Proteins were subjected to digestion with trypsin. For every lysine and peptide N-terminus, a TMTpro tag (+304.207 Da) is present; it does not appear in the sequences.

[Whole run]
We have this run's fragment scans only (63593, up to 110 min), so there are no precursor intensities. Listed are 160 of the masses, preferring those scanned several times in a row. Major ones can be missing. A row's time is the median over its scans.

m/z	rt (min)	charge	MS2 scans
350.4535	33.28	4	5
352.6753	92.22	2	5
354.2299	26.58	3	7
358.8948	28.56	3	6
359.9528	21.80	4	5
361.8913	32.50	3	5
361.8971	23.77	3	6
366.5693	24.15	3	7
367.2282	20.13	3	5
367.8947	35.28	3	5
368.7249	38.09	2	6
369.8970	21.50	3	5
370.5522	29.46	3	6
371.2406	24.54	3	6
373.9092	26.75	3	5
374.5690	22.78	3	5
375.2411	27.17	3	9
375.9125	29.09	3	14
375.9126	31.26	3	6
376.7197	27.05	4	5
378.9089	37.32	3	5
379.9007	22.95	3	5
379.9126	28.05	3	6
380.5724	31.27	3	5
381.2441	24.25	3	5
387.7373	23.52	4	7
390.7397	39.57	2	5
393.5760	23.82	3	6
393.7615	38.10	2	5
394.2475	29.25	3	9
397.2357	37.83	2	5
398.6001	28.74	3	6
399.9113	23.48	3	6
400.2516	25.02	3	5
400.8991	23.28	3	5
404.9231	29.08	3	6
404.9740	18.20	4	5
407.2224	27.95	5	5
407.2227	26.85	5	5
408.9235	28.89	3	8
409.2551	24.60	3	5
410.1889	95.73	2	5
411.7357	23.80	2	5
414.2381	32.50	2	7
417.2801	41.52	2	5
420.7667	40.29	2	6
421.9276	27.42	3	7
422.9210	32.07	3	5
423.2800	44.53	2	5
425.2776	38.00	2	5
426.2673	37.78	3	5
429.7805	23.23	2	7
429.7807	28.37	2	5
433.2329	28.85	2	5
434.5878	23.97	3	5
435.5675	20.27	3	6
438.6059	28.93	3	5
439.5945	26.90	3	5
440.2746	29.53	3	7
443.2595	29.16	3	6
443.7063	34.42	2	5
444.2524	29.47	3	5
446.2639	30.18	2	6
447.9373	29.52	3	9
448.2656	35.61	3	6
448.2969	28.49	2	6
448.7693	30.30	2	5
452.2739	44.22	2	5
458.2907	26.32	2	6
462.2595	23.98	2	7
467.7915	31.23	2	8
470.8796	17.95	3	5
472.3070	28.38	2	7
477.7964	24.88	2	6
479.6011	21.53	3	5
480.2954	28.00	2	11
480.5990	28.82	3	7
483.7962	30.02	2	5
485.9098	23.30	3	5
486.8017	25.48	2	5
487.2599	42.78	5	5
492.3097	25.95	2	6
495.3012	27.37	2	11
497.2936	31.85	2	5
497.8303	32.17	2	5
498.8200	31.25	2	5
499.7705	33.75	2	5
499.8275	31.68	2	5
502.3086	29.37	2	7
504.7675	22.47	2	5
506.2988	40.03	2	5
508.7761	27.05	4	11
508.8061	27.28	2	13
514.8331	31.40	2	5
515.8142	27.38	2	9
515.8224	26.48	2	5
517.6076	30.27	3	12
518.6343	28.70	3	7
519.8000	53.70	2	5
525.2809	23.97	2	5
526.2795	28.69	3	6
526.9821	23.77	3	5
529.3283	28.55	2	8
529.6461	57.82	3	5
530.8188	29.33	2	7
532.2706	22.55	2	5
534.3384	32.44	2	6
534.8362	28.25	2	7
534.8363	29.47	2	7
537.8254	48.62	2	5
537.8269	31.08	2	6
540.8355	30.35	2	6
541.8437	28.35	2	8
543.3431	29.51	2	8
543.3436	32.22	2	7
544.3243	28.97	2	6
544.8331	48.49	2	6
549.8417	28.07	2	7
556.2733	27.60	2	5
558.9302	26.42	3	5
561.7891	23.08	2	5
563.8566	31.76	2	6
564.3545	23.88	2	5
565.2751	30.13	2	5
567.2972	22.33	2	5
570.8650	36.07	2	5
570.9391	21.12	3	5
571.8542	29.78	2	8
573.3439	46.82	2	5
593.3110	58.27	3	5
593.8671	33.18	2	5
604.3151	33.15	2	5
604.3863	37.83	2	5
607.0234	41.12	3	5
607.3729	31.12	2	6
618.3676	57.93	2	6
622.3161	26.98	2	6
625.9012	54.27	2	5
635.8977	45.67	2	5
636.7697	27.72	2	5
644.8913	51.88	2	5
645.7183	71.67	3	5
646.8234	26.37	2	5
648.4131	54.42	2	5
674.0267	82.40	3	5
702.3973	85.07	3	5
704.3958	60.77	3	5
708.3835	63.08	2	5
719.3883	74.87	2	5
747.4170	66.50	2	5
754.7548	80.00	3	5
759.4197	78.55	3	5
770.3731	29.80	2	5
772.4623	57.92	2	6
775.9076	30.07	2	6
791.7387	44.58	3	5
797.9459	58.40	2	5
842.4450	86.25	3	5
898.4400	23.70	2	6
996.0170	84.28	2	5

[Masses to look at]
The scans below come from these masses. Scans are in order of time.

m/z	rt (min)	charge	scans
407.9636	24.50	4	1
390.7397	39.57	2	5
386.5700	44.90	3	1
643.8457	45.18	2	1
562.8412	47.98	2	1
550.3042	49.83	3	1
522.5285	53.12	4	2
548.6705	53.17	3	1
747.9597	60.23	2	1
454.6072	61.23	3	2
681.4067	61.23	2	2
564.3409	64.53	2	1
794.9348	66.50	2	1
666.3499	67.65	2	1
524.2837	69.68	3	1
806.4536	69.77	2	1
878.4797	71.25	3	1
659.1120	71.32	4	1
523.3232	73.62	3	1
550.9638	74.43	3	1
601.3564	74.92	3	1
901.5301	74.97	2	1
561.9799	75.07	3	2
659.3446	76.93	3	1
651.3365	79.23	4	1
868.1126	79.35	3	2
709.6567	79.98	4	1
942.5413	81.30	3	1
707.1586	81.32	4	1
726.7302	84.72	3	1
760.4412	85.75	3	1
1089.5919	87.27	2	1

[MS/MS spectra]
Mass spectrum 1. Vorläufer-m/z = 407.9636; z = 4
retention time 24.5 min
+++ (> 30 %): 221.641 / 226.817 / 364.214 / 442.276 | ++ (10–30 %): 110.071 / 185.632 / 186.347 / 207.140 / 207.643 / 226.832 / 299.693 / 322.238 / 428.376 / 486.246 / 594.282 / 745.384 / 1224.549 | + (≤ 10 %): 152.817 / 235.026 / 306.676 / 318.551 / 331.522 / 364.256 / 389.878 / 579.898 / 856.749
Peptide: HSEEDERPIGR, high
Assignments: 364.214 y6++, 221.641 b1++, 442.276 b1, 299.693 y5++, 594.282 b7++, 110.071 immonium H, 486.246 y8++

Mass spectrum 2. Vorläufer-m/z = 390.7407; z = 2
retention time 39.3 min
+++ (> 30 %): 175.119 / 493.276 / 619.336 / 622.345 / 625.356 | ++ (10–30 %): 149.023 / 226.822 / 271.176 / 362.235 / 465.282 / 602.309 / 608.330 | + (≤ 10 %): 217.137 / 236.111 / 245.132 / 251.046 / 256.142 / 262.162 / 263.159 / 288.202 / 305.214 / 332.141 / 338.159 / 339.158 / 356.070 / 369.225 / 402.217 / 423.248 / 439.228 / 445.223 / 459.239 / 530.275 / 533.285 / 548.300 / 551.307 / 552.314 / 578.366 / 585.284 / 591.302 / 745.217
Peptide: none found

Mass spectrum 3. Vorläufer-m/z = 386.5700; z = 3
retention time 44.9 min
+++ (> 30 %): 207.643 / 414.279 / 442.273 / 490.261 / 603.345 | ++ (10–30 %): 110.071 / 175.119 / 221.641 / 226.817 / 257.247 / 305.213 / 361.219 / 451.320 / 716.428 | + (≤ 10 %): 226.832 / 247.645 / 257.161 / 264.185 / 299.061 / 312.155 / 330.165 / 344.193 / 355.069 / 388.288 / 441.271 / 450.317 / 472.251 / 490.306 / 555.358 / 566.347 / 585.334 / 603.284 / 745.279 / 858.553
Peptide: HILESVR, high
Assignments: 442.273 b1, 603.345 y5, 490.261 y4, 414.279 a1, 305.213 intact tag, 221.641 b1++, 361.219 y3, 716.428 y6, 175.119 y1, 110.071 immonium H, 472.251 y4-H2O, 555.358 b2, 257.161 y2-NH3, 344.193 y3-NH3, 330.165 internal LES, 312.155 internal LES-H2O, 585.334 y5-H2O

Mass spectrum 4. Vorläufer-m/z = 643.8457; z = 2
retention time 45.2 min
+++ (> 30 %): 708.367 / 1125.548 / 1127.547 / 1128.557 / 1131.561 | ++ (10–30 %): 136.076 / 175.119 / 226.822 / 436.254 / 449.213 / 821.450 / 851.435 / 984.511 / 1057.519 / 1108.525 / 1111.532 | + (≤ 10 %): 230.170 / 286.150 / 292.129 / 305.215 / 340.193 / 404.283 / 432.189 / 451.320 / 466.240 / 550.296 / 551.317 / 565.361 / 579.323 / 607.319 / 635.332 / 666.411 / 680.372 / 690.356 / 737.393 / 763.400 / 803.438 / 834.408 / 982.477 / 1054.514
Peptide: MNGTIYQR, high
Assignments: 708.367 b4, 821.450 b5, 175.119 y1, 851.435 y7, 984.511 b6, 436.254 b1, 136.076 immonium Y, 449.213 y3-NH3, 286.150 y2-NH3, 690.356 b4-H2O, 680.372 y5, 737.393 y6, 635.332 p-NH3++, 834.408 y7-NH3, 305.215 intact tag, 579.323 y4, 803.438 b5-H2O, 466.240 y3, 607.319 b3, 550.296 b2

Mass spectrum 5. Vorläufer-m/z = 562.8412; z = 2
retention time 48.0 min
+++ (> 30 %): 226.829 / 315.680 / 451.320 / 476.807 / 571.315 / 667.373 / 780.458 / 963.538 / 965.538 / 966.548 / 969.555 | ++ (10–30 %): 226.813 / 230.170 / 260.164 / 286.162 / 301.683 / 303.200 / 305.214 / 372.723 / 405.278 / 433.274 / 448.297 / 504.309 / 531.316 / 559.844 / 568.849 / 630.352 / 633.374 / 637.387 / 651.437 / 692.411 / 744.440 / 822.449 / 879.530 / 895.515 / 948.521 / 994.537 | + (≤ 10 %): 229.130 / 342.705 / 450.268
Peptide: QAYLVAR, high
Assignments: 780.458 b4, 667.373 b3, 504.309 b2, 433.274 b1, 305.214 intact tag, 405.278 a1, 692.411 y6, 879.530 b5, 229.130 y2-NH3

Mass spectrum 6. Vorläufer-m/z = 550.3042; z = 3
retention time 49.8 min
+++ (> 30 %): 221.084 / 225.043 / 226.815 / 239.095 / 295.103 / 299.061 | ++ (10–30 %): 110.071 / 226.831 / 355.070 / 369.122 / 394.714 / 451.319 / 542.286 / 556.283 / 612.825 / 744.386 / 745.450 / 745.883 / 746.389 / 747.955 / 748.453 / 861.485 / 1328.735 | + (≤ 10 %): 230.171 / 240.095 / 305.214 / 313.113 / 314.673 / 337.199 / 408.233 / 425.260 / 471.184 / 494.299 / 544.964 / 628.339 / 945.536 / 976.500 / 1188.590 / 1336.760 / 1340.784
Peptide: RPDDWHLHLR, high
Assignments: 110.071 immonium H, 394.714 b4++, 861.485 y6, 556.283 b6++, 612.825 b7++, 425.260 y3, 976.500 y7, 305.214 intact tag, 337.199 b3++, 1188.590 y9, 408.233 y3-NH3

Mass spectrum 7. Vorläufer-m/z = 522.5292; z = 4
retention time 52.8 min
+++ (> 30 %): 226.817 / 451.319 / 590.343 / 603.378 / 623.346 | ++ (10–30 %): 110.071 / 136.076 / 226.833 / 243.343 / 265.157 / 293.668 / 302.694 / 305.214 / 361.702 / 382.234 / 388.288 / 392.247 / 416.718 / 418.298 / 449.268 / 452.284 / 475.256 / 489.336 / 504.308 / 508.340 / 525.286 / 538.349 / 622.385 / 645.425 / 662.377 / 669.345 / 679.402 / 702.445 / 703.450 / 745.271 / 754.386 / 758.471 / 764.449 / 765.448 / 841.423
Peptide: SHGYTVIENLGSHGVGR, fairly high
Assignments: 305.214 intact tag, 110.071 immonium H, 416.718 b5-H2O++, 392.247 b1, 293.668 b3++, 136.076 immonium Y, 475.256 b6++, 525.286 y5, 265.157 b2++, 669.345 y7

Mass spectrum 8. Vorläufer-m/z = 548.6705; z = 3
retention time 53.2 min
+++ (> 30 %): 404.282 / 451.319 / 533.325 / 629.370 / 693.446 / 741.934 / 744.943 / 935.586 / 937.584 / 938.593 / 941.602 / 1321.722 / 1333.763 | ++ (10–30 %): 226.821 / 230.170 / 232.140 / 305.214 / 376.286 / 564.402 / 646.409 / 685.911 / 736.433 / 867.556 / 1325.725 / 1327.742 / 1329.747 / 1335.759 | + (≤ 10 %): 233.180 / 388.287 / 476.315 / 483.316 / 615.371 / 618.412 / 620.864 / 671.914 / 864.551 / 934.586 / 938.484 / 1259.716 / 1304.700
Peptide: VEKEYIVR, high
Assignments: 404.282 b1, 533.325 b2, 629.370 b5++, 305.214 intact tag, 685.911 b6++, 376.286 a1, 483.316 b3++, 620.864 y7++

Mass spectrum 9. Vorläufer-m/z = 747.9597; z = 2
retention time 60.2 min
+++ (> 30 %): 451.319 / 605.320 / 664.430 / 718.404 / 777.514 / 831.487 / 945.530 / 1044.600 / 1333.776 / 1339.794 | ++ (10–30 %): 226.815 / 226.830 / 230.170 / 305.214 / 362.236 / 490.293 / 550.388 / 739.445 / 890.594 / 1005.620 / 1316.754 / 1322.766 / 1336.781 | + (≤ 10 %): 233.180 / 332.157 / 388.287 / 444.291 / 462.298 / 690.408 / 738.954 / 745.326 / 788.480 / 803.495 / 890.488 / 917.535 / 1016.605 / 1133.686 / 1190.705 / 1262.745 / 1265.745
Peptide: GQDIINVK, high
Assignments: 605.320 b3, 718.404 b4, 451.319 y1, 831.487 b5, 664.430 y3, 945.530 b6, 1044.600 b7, 777.514 y4, 739.445 p-NH3++, 550.388 y2, 890.594 y5, 305.214 intact tag, 490.293 b2, 362.236 b1, 1005.620 y6, 690.408 a4, 738.954 p-H2O++, 1016.605 a7, 803.495 a5, 462.298 a2, 917.535 a6, 1133.686 y7

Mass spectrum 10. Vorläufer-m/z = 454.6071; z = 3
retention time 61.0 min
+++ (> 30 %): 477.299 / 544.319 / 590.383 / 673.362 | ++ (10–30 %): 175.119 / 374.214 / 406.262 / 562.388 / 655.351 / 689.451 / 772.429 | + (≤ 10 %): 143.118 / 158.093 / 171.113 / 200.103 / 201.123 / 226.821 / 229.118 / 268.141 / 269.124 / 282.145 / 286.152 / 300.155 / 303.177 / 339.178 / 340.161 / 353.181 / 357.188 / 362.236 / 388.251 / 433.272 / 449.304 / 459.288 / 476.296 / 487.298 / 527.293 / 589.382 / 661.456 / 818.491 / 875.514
Peptide: TAIVEGLAQR, high
Assignments: 590.383 b3, 477.299 b2, 544.319 y5, 673.362 y6, 374.214 y3, 406.262 b1, 689.451 b4, 772.429 y7, 562.388 a3, 655.351 y6-H2O, 175.119 y1, 487.298 y4, 459.288 b2-H2O, 449.304 a2, 303.177 y2, 357.188 y3-NH3, 286.152 y2-NH3, 875.514 b6, 229.118 internal VE, 201.123 internal VE-CO, 200.103 internal AQ, 282.145 internal EGL-H2O, 527.293 y5-NH3, 171.113 internal GL, 143.118 internal GL-CO, 158.093 y1-NH3, 661.456 a4, 818.491 b5, 300.155 internal EGL

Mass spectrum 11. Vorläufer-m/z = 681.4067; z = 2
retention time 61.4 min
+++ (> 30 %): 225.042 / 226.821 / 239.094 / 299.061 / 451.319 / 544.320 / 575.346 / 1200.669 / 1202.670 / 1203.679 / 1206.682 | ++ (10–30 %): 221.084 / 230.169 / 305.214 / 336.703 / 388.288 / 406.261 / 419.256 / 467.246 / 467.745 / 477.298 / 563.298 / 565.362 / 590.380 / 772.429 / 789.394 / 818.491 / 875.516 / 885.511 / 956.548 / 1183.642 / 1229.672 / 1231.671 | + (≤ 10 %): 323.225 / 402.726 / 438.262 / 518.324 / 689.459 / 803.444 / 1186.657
The same neutral mass as scan 10, at another charge and at about the same time. Shared peaks include that scan's b1, b2, b3, b5, b6, y5 and y7.
Peptide: TAIVEGLAQR, high
Assignments: 544.320 y5, 406.261 b1, 875.516 b6, 305.214 intact tag, 956.548 y9, 590.380 b3, 818.491 b5, 772.429 y7, 477.298 b2, 885.511 y8

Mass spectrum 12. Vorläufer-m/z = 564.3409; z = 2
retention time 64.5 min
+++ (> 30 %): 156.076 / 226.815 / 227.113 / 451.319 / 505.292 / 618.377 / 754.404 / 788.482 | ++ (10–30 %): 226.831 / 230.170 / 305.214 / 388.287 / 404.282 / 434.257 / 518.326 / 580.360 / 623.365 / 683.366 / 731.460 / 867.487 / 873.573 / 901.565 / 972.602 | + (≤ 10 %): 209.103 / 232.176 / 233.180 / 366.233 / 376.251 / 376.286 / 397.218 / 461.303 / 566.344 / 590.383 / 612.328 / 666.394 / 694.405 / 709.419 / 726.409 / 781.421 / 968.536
Peptide: EALIGLAH, high
Assignments: 788.482 b5, 156.076 y1, 618.377 b3, 505.292 b2, 227.113 y2, 731.460 b4, 305.214 intact tag, 901.565 b6, 434.257 b1, 972.602 b7, 873.573 a6, 590.383 a3, 209.103 y2-H2O, 397.218 y4

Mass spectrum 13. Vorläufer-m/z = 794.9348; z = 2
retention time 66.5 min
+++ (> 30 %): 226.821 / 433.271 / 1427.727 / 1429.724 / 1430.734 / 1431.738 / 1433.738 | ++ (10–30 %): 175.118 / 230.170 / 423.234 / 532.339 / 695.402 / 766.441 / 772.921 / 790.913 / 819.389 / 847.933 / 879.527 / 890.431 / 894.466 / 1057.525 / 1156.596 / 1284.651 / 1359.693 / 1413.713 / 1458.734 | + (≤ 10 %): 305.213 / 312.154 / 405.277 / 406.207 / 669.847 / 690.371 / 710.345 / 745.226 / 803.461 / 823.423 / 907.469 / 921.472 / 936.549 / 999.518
Peptide: QVYALGTETFR, high
Assignments: 433.271 b1, 1057.525 y9, 766.441 b4, 1156.596 y10, 532.339 b2, 695.402 b3, 894.466 y8, 175.118 y1, 879.527 b5, 423.234 y3, 710.345 y6, 305.213 intact tag, 823.423 y7, 936.549 b6, 406.207 y3-NH3, 405.277 a1

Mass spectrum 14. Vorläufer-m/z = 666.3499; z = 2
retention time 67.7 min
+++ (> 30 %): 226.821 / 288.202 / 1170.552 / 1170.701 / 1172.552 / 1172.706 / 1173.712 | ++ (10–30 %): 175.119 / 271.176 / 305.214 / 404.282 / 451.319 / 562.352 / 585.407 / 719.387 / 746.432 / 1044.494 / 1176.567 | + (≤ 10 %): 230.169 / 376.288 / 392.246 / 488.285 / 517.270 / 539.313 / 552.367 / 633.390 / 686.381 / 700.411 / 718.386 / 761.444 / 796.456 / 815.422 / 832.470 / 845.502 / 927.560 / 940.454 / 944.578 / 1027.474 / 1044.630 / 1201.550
Peptide: SFFENDLR, high
Assignments: 288.202 y2, 1044.494 b6, 175.119 y1, 305.214 intact tag, 271.176 y2-NH3, 539.313 b2, 517.270 y4, 686.381 b3, 392.246 b1, 815.422 b4, 940.454 y7, 1027.474 b6-NH3
Likely also present: VVAGDVVVIR, 2+, precursor 665.92. Ions: 585.407 y5, 746.432 b5, 845.502 b6, 927.560 y9, 944.578 b7

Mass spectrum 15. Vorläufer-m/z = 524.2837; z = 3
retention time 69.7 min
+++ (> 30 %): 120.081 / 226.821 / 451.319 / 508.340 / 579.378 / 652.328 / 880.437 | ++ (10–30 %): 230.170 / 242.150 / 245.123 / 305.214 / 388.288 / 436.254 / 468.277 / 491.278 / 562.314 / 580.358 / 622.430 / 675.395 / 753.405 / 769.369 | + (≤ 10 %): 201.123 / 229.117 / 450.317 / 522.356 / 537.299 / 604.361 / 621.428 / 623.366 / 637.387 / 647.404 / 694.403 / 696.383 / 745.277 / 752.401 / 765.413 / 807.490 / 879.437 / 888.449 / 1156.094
Peptide: unassigned

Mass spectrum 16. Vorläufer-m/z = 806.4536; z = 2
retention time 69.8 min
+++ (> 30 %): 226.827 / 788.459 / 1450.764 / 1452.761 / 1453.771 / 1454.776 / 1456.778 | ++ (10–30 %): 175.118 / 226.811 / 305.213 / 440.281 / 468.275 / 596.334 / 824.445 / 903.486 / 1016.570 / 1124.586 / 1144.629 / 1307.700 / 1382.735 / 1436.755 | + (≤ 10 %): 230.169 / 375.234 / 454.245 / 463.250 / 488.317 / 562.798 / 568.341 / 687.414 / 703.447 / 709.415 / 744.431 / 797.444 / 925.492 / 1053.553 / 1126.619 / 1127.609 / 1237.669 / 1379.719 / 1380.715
Peptide: YQLDTQALSLR, high
Assignments: 788.459 y7, 824.445 b4, 468.275 b1, 1144.629 y10, 596.334 b2, 175.118 y1, 1016.570 y9, 440.281 a1, 305.213 intact tag, 1124.586 b7, 903.486 y8, 709.415 b3, 925.492 b5, 797.444 p-H2O++, 1127.609 y10-NH3, 375.234 y3, 1237.669 b8, 1126.619 y10-H2O, 1053.553 b6, 687.414 y6, 488.317 y4, 568.341 a2

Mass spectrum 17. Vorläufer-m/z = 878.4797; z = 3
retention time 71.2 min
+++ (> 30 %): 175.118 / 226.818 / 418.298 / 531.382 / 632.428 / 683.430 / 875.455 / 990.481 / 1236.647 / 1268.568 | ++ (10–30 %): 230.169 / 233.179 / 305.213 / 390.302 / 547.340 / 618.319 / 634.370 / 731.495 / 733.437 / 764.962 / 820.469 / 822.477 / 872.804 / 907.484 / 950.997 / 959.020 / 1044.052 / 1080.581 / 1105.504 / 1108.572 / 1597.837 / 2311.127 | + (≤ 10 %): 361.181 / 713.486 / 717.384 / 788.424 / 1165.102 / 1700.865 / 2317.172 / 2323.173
Peptide: IESVSLKYDDSAVSGIADR, high
Assignments: 875.455 y9, 418.298 b1, 990.481 y10, 175.118 y1, 683.430 b7++, 1268.568 y12, 305.213 intact tag, 390.302 a1, 547.340 b2, 1108.572 y18++, 959.020 b12++, 822.477 b9++, 618.319 y6, 733.437 b4, 1105.504 y11, 950.997 y15++, 820.469 b5, 1044.052 y17++, 872.804 p-NH3+++, 634.370 b3, 907.484 y14++, 764.962 b8++, 1080.581 b15++, 361.181 y3, 717.384 y7, 788.424 y8, 1700.865 y13

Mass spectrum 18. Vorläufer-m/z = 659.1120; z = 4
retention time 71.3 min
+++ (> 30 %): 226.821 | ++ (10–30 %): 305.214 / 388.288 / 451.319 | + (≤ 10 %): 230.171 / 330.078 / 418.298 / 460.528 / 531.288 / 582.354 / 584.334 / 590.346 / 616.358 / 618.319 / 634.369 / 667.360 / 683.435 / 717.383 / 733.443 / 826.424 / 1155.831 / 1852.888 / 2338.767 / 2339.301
The same neutral mass as scan 17, at another charge and at about the same time. The peaks in common include that scan's b1, b3, b4, b7++, y6 and y7.
Peptide: IESVSLKYDDSAVSGIADR, fairly high
Assignments: 305.214 intact tag, 618.319 y6, 683.435 b7++, 531.288 y5, 634.369 b3, 418.298 b1, 667.360 y16+++, 717.383 y7, 733.443 b4, 616.358 b3-H2O, 826.424 internal KYDD

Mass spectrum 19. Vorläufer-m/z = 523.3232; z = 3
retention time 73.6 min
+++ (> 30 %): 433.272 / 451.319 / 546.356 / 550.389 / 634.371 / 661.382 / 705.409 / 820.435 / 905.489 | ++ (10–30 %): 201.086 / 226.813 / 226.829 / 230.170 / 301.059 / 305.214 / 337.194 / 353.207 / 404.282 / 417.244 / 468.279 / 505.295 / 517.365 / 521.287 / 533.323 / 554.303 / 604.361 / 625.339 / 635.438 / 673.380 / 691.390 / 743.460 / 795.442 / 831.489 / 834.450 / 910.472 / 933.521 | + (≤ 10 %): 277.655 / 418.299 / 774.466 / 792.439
Peptide: DTLAEALVK, high
Assignments: 451.319 y1, 550.389 y2, 705.409 b4, 634.371 b3, 905.489 b6, 834.450 b5, 521.287 b2, 305.214 intact tag
Likely also present: QLIDGIAHELR, 3+, precursor 523.64. Ions: 417.244 y3, 546.356 b2, 554.303 y4, 625.339 y5, 774.466 b4, 795.442 y7, 831.489 b5, 910.472 y8

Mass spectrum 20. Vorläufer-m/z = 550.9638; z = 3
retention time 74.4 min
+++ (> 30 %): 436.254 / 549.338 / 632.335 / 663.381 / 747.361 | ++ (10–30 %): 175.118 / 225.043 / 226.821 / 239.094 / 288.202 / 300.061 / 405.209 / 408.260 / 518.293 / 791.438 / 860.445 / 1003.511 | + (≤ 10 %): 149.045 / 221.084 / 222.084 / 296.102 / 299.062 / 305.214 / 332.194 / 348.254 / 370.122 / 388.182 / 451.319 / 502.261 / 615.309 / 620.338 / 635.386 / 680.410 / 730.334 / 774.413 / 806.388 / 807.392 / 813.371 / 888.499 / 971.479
Peptide: MLNQLDNLTER, high
Assignments: 436.254 b1, 747.361 y6, 549.338 b2, 663.381 b3, 632.335 y5, 791.438 b4, 860.445 y7, 405.209 y3, 408.260 a1, 175.118 y1, 518.293 y4, 730.334 y6-NH3, 971.479 y8-NH3, 305.214 intact tag, 774.413 b4-NH3, 615.309 y5-NH3, 388.182 y3-NH3, 635.386 a3

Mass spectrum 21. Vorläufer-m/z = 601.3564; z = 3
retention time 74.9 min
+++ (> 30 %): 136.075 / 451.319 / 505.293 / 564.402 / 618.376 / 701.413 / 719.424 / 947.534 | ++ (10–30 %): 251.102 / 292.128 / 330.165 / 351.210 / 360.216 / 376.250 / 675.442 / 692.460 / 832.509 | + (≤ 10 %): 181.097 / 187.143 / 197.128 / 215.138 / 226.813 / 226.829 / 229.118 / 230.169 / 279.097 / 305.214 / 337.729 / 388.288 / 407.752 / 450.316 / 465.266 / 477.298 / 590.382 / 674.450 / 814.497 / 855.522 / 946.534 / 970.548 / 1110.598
Peptide: AEITLDYQLK, high
Assignments: 451.319 y1, 947.534 b6, 564.402 y2, 618.376 b3, 719.424 b4, 136.075 immonium Y, 505.293 b2, 701.413 b4-H2O, 692.460 y3, 251.102 internal DY-CO, 330.165 internal TLD, 376.250 b1, 832.509 b5, 292.128 internal YQ, 590.382 a3, 305.214 intact tag, 1110.598 b7, 215.138 internal IT, 855.522 y4, 187.143 internal IT-CO, 197.128 internal IT-H2O, 814.497 b5-H2O, 229.118 internal LD, 970.548 y5, 674.450 y3-H2O, 279.097 internal DY, 477.298 a2

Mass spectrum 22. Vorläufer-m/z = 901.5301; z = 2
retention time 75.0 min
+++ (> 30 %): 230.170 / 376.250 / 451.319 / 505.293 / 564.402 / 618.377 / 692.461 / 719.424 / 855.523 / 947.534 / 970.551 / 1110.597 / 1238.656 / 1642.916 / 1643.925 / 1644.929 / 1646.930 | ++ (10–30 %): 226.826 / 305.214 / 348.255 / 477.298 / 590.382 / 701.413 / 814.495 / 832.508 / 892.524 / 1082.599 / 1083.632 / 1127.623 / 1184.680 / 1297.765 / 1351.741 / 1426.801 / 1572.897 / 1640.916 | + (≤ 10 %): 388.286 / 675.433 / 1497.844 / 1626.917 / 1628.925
Same neutral mass as scan 21, in a different charge state and at about the same time. The peaks in common include scan 21's b5, b6, b7, y1, y2, y3, y4 and y5.
Peptide: AEITLDYQLK, high
Assignments: 947.534 b6, 451.319 y1, 505.293 b2, 855.523 y4, 618.377 b3, 1238.656 b8, 564.402 y2, 719.424 b4, 376.250 b1, 1110.597 b7, 970.551 y5, 692.461 y3, 1184.680 y7, 832.508 b5, 1351.741 b9, 305.214 intact tag, 1083.632 y6, 892.524 p-H2O++, 590.382 a3, 701.413 b4-H2O, 1297.765 y8, 348.255 a1, 477.298 a2, 1426.801 y9, 814.495 b5-H2O, 1082.599 a7, 675.433 y3-NH3

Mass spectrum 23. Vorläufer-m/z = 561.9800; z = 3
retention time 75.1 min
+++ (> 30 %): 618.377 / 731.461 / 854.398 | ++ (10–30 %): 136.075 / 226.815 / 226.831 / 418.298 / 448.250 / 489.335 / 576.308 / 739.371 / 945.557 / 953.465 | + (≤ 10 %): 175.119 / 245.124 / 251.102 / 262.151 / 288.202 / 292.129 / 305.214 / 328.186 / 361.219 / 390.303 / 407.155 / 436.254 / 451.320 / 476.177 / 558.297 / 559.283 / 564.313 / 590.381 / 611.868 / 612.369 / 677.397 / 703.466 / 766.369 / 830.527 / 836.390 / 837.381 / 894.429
Peptide: LAELVDYQSVSR, high
Assignments: 618.377 b3, 731.461 b4, 854.398 y7, 739.371 y6, 489.335 b2, 448.250 y4, 418.298 b1, 576.308 y5, 136.075 immonium Y, 945.557 b6, 953.465 y8, 590.381 a3, 559.283 y5-NH3, 175.119 y1, 703.466 a4, 305.214 intact tag, 361.219 y3, 262.151 y2, 390.303 a1, 245.124 y2-NH3, 558.297 y5-H2O, 830.527 b5, 836.390 y7-H2O, 407.155 internal DYQ, 292.129 internal YQ, 328.186 internal LVD

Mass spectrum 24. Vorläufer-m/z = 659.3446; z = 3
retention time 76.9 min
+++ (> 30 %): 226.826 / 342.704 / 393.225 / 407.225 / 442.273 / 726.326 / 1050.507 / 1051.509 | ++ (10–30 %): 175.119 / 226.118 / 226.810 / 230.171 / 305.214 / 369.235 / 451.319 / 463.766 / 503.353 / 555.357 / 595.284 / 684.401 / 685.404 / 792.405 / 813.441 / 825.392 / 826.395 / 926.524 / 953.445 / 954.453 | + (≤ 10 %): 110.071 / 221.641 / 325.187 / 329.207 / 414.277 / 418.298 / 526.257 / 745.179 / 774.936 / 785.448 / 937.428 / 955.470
Peptide: HIEELPQVMSDAFR, high
Assignments: 442.273 b1, 407.225 b4++, 342.704 b3++, 393.225 y3, 1050.507 y9, 726.326 y6, 813.441 b4, 226.118 internal PQ, 825.392 y7, 555.357 b2, 954.453 y8 13C, 953.445 y8, 792.405 b11++, 926.524 b5, 175.119 y1, 305.214 intact tag, 463.766 b5++, 684.401 b3, 595.284 y5, 325.187 internal PQV, 110.071 immonium H, 414.277 a1, 785.448 a4, 221.641 b1++

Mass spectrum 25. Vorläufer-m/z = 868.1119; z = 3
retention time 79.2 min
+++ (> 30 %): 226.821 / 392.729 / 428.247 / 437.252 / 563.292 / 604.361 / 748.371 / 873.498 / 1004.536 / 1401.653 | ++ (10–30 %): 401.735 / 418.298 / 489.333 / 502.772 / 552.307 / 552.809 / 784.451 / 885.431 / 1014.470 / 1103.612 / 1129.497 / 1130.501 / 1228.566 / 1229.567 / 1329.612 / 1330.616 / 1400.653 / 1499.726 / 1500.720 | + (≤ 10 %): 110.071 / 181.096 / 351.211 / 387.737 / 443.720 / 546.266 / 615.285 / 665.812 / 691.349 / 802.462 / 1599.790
Peptide: LADPTAMVVATVDEHGQPYQR, high
Assignments: 604.361 b3, 873.498 b6, 563.292 y4, 1004.536 b7, 748.371 y6, 1330.616 y11 13C, 1130.501 y9 13C, 1129.497 y9, 885.431 y7, 1400.653 y12, 1329.612 y11, 1014.470 y8, 1229.567 y10 13C, 1228.566 y10, 418.298 b1, 784.451 b5-H2O, 1499.726 y13, 1103.612 b8, 489.333 b2, 691.349 y5, 802.462 b5, 110.071 immonium H, 546.266 y4-NH3

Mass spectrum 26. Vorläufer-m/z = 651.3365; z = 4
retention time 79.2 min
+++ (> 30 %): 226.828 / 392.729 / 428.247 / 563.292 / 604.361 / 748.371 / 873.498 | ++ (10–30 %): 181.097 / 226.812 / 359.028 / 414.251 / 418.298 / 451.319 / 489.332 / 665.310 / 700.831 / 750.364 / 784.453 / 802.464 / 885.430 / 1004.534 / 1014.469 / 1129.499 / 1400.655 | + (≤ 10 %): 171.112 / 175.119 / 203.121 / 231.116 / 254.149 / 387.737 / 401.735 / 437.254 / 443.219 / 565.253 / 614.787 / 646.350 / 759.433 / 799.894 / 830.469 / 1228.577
The same neutral mass as scan 25, in a different charge state and at about the same time. Shared peaks include scan 25's b7, y4, y6, y7, y8, y9, y10 and y12.
Peptide: LADPTAMVVATVDEHGQPYQR, high
Assignments: 604.361 b3, 748.371 y6, 563.292 y4, 873.498 b6, 750.364 y13++, 1129.499 y9, 700.831 y12++, 784.453 b5-H2O, 885.430 y7, 665.310 y11++, 489.332 b2, 418.298 b1, 1014.469 y8, 1004.534 b7, 802.464 b5, 1400.655 y12, 443.219 y7++, 565.253 y9++, 1228.577 y10, 231.116 internal MV, 614.787 y10++, 171.112 internal VA, 203.121 internal MV-CO, 175.119 y1, 799.894 y14++

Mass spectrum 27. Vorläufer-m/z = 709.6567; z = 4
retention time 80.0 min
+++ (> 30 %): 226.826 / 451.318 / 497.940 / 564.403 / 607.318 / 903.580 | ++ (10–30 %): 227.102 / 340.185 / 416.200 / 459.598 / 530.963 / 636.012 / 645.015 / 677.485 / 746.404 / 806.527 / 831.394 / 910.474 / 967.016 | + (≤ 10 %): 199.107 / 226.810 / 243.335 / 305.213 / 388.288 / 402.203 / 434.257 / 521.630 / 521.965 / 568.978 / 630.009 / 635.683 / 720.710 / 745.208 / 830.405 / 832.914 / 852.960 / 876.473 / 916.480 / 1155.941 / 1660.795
Peptide: EYD(-18.01)HIKDVNDLPELLK, fairly high
Assignments: 607.318 b10+++, 451.318 y1, 497.940 b7+++, 564.403 y2, 903.580 y5, 910.474 b10++, 416.200 b4++, 677.485 y3, 227.102 internal PE, 831.394 b4, 530.963 b8+++, 746.404 b7++, 806.527 y4, 459.598 b6+++, 340.185 internal LPE, 645.015 b11+++, 967.016 b11++, 568.978 b9+++, 434.257 b1, 305.213 intact tag, 199.107 internal PE-CO, 852.960 b9++

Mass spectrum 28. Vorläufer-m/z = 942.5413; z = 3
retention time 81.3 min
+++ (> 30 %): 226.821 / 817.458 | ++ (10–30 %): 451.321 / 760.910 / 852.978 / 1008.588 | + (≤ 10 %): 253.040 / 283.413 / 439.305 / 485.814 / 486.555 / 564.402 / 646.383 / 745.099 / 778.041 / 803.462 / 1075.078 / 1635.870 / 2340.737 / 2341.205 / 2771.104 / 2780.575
Peptide: YKVYEDNIAISEDLIK, high
Assignments: 817.458 b8++, 852.978 b9++, 451.321 y1, 1008.588 y6, 760.910 b7++, 564.402 y2, 646.383 b5++, 1075.078 b13++

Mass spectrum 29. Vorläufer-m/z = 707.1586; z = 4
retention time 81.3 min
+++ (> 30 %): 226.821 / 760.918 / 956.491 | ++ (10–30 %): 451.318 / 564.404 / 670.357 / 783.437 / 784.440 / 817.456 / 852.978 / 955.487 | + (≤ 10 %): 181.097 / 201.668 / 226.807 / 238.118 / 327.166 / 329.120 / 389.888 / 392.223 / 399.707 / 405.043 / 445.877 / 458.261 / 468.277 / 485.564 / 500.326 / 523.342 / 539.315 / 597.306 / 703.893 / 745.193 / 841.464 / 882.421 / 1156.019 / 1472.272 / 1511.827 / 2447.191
Same neutral mass as scan 28, in a different charge state and at about the same time. Recurring here: scan 28's b7++, b8++, b9++, y1 and y2.
Peptide: YKVYEDNIAISEDLIK, high
Assignments: 760.918 b7++, 451.318 y1, 817.456 b8++, 852.978 b9++, 564.404 y2, 703.893 b6++, 468.277 b1, 500.326 b3++

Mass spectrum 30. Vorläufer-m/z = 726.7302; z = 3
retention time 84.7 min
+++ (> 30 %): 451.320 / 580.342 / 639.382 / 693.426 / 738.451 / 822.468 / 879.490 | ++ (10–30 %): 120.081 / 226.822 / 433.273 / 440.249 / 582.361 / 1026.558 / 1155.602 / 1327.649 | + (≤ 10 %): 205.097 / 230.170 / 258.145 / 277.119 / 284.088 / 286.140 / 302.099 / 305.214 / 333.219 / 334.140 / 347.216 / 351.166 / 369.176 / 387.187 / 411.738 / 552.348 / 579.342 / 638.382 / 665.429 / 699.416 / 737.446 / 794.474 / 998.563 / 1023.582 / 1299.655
Peptide: QFIEGFEDGIVGMK, high
Assignments: 639.382 y3, 738.451 y4, 879.490 b5, 580.342 b2, 693.426 b3, 451.320 y1, 822.468 b4, 120.081 immonium F, 1327.649 b9, 1026.558 b6, 433.273 b1, 1155.602 b7, 582.361 y2, 998.563 a6, 665.429 a3, 552.348 a2, 1299.655 a9, 1023.582 y7, 205.097 internal GF, 284.088 internal EDG-H2O, 286.140 internal DGI, 277.119 internal FE, 794.474 a4, 302.099 internal EDG, 305.214 intact tag, 334.140 internal EGF

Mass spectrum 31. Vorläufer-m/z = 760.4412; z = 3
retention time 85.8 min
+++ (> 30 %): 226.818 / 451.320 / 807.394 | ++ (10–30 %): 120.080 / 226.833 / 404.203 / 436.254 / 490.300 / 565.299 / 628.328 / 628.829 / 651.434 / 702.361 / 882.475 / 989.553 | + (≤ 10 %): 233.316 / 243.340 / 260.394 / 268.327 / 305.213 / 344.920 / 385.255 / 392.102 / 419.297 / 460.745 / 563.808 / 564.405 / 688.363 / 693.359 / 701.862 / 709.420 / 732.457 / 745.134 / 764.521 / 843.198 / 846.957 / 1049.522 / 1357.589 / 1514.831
Peptide: EAILEEHEFLLSLK, high
Assignments: 451.320 y1, 628.829 b8++ 13C, 628.328 b8++, 651.434 y3, 989.553 b6, 120.080 immonium F, 563.808 b7++, 764.521 y4, 305.213 intact tag, 701.862 b9++, 564.405 y2
Likely also present: MEQNLELLATAETWDNGKPIR, 4+, precursor 760.16. Ions: 385.255 y3, 565.299 b2, 693.359 b3, 807.394 b4, 1049.522 b6

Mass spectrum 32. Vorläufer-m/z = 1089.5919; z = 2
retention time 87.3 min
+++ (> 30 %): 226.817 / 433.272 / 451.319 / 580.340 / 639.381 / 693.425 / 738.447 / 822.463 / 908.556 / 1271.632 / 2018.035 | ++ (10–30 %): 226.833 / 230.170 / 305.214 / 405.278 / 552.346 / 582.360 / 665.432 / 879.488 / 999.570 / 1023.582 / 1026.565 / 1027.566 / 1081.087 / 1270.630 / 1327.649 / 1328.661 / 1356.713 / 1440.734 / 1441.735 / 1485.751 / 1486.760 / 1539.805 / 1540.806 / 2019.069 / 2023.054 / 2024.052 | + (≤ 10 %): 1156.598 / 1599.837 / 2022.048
The same neutral mass as scan 30, in a different charge state, but 3 min later. The peaks in common include that scan's b5, b6, b9, y1, y2, y3, y4 and y7.
Peptide: QFIEGFEDGIVGMK, high
Assignments: 639.381 y3, 433.272 b1, 580.340 b2, 451.319 y1, 908.556 y6, 822.463 b4, 738.447 y4, 693.425 b3, 1271.632 b8 13C, 1328.661 b9 13C, 1270.630 b8, 1327.649 b9, 1441.735 b10 13C, 552.346 a2, 305.214 intact tag, 1440.734 b10, 1081.087 p-NH3++, 879.488 b5, 582.360 y2, 1356.713 y10, 665.432 a3, 405.278 a1, 1027.566 b6 13C, 1486.760 y11 13C, 1485.751 y11, 1023.582 y7, 1026.565 b6, 1539.805 b11

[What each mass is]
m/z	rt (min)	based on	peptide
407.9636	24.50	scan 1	HSEEDERPIGR
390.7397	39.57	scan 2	unknown
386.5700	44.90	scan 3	HILESVR
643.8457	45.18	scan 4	MNGTIYQR
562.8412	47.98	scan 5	QAYLVAR
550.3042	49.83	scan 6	RPDDWHLHLR
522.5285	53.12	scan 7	SHGYTVIENLGSHGVGR
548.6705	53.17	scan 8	VEKEYIVR
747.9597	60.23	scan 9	GQDIINVK
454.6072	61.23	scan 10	TAIVEGLAQR
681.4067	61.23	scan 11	TAIVEGLAQR
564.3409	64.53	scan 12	EALIGLAH
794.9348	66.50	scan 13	QVYALGTETFR
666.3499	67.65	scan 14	SFFENDLR
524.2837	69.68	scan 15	unknown
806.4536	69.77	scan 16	YQLDTQALSLR
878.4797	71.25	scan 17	IESVSLKYDDSAVSGIADR
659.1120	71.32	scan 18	IESVSLKYDDSAVSGIADR
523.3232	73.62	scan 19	DTLAEALVK
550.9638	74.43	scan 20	MLNQLDNLTER
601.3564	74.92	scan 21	AEITLDYQLK
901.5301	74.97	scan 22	AEITLDYQLK
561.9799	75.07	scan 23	LAELVDYQSVSR
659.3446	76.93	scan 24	HIEELPQVMSDAFR
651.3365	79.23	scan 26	LADPTAMVVATVDEHGQPYQR
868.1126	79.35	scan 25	LADPTAMVVATVDEHGQPYQR
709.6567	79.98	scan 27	EYD(-18.01)HIKDVNDLPELLK
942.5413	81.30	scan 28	YKVYEDNIAISEDLIK
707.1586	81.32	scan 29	YKVYEDNIAISEDLIK
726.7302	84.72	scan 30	QFIEGFEDGIVGMK
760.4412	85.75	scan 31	EAILEEHEFLLSLK
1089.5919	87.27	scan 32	QFIEGFEDGIVGMK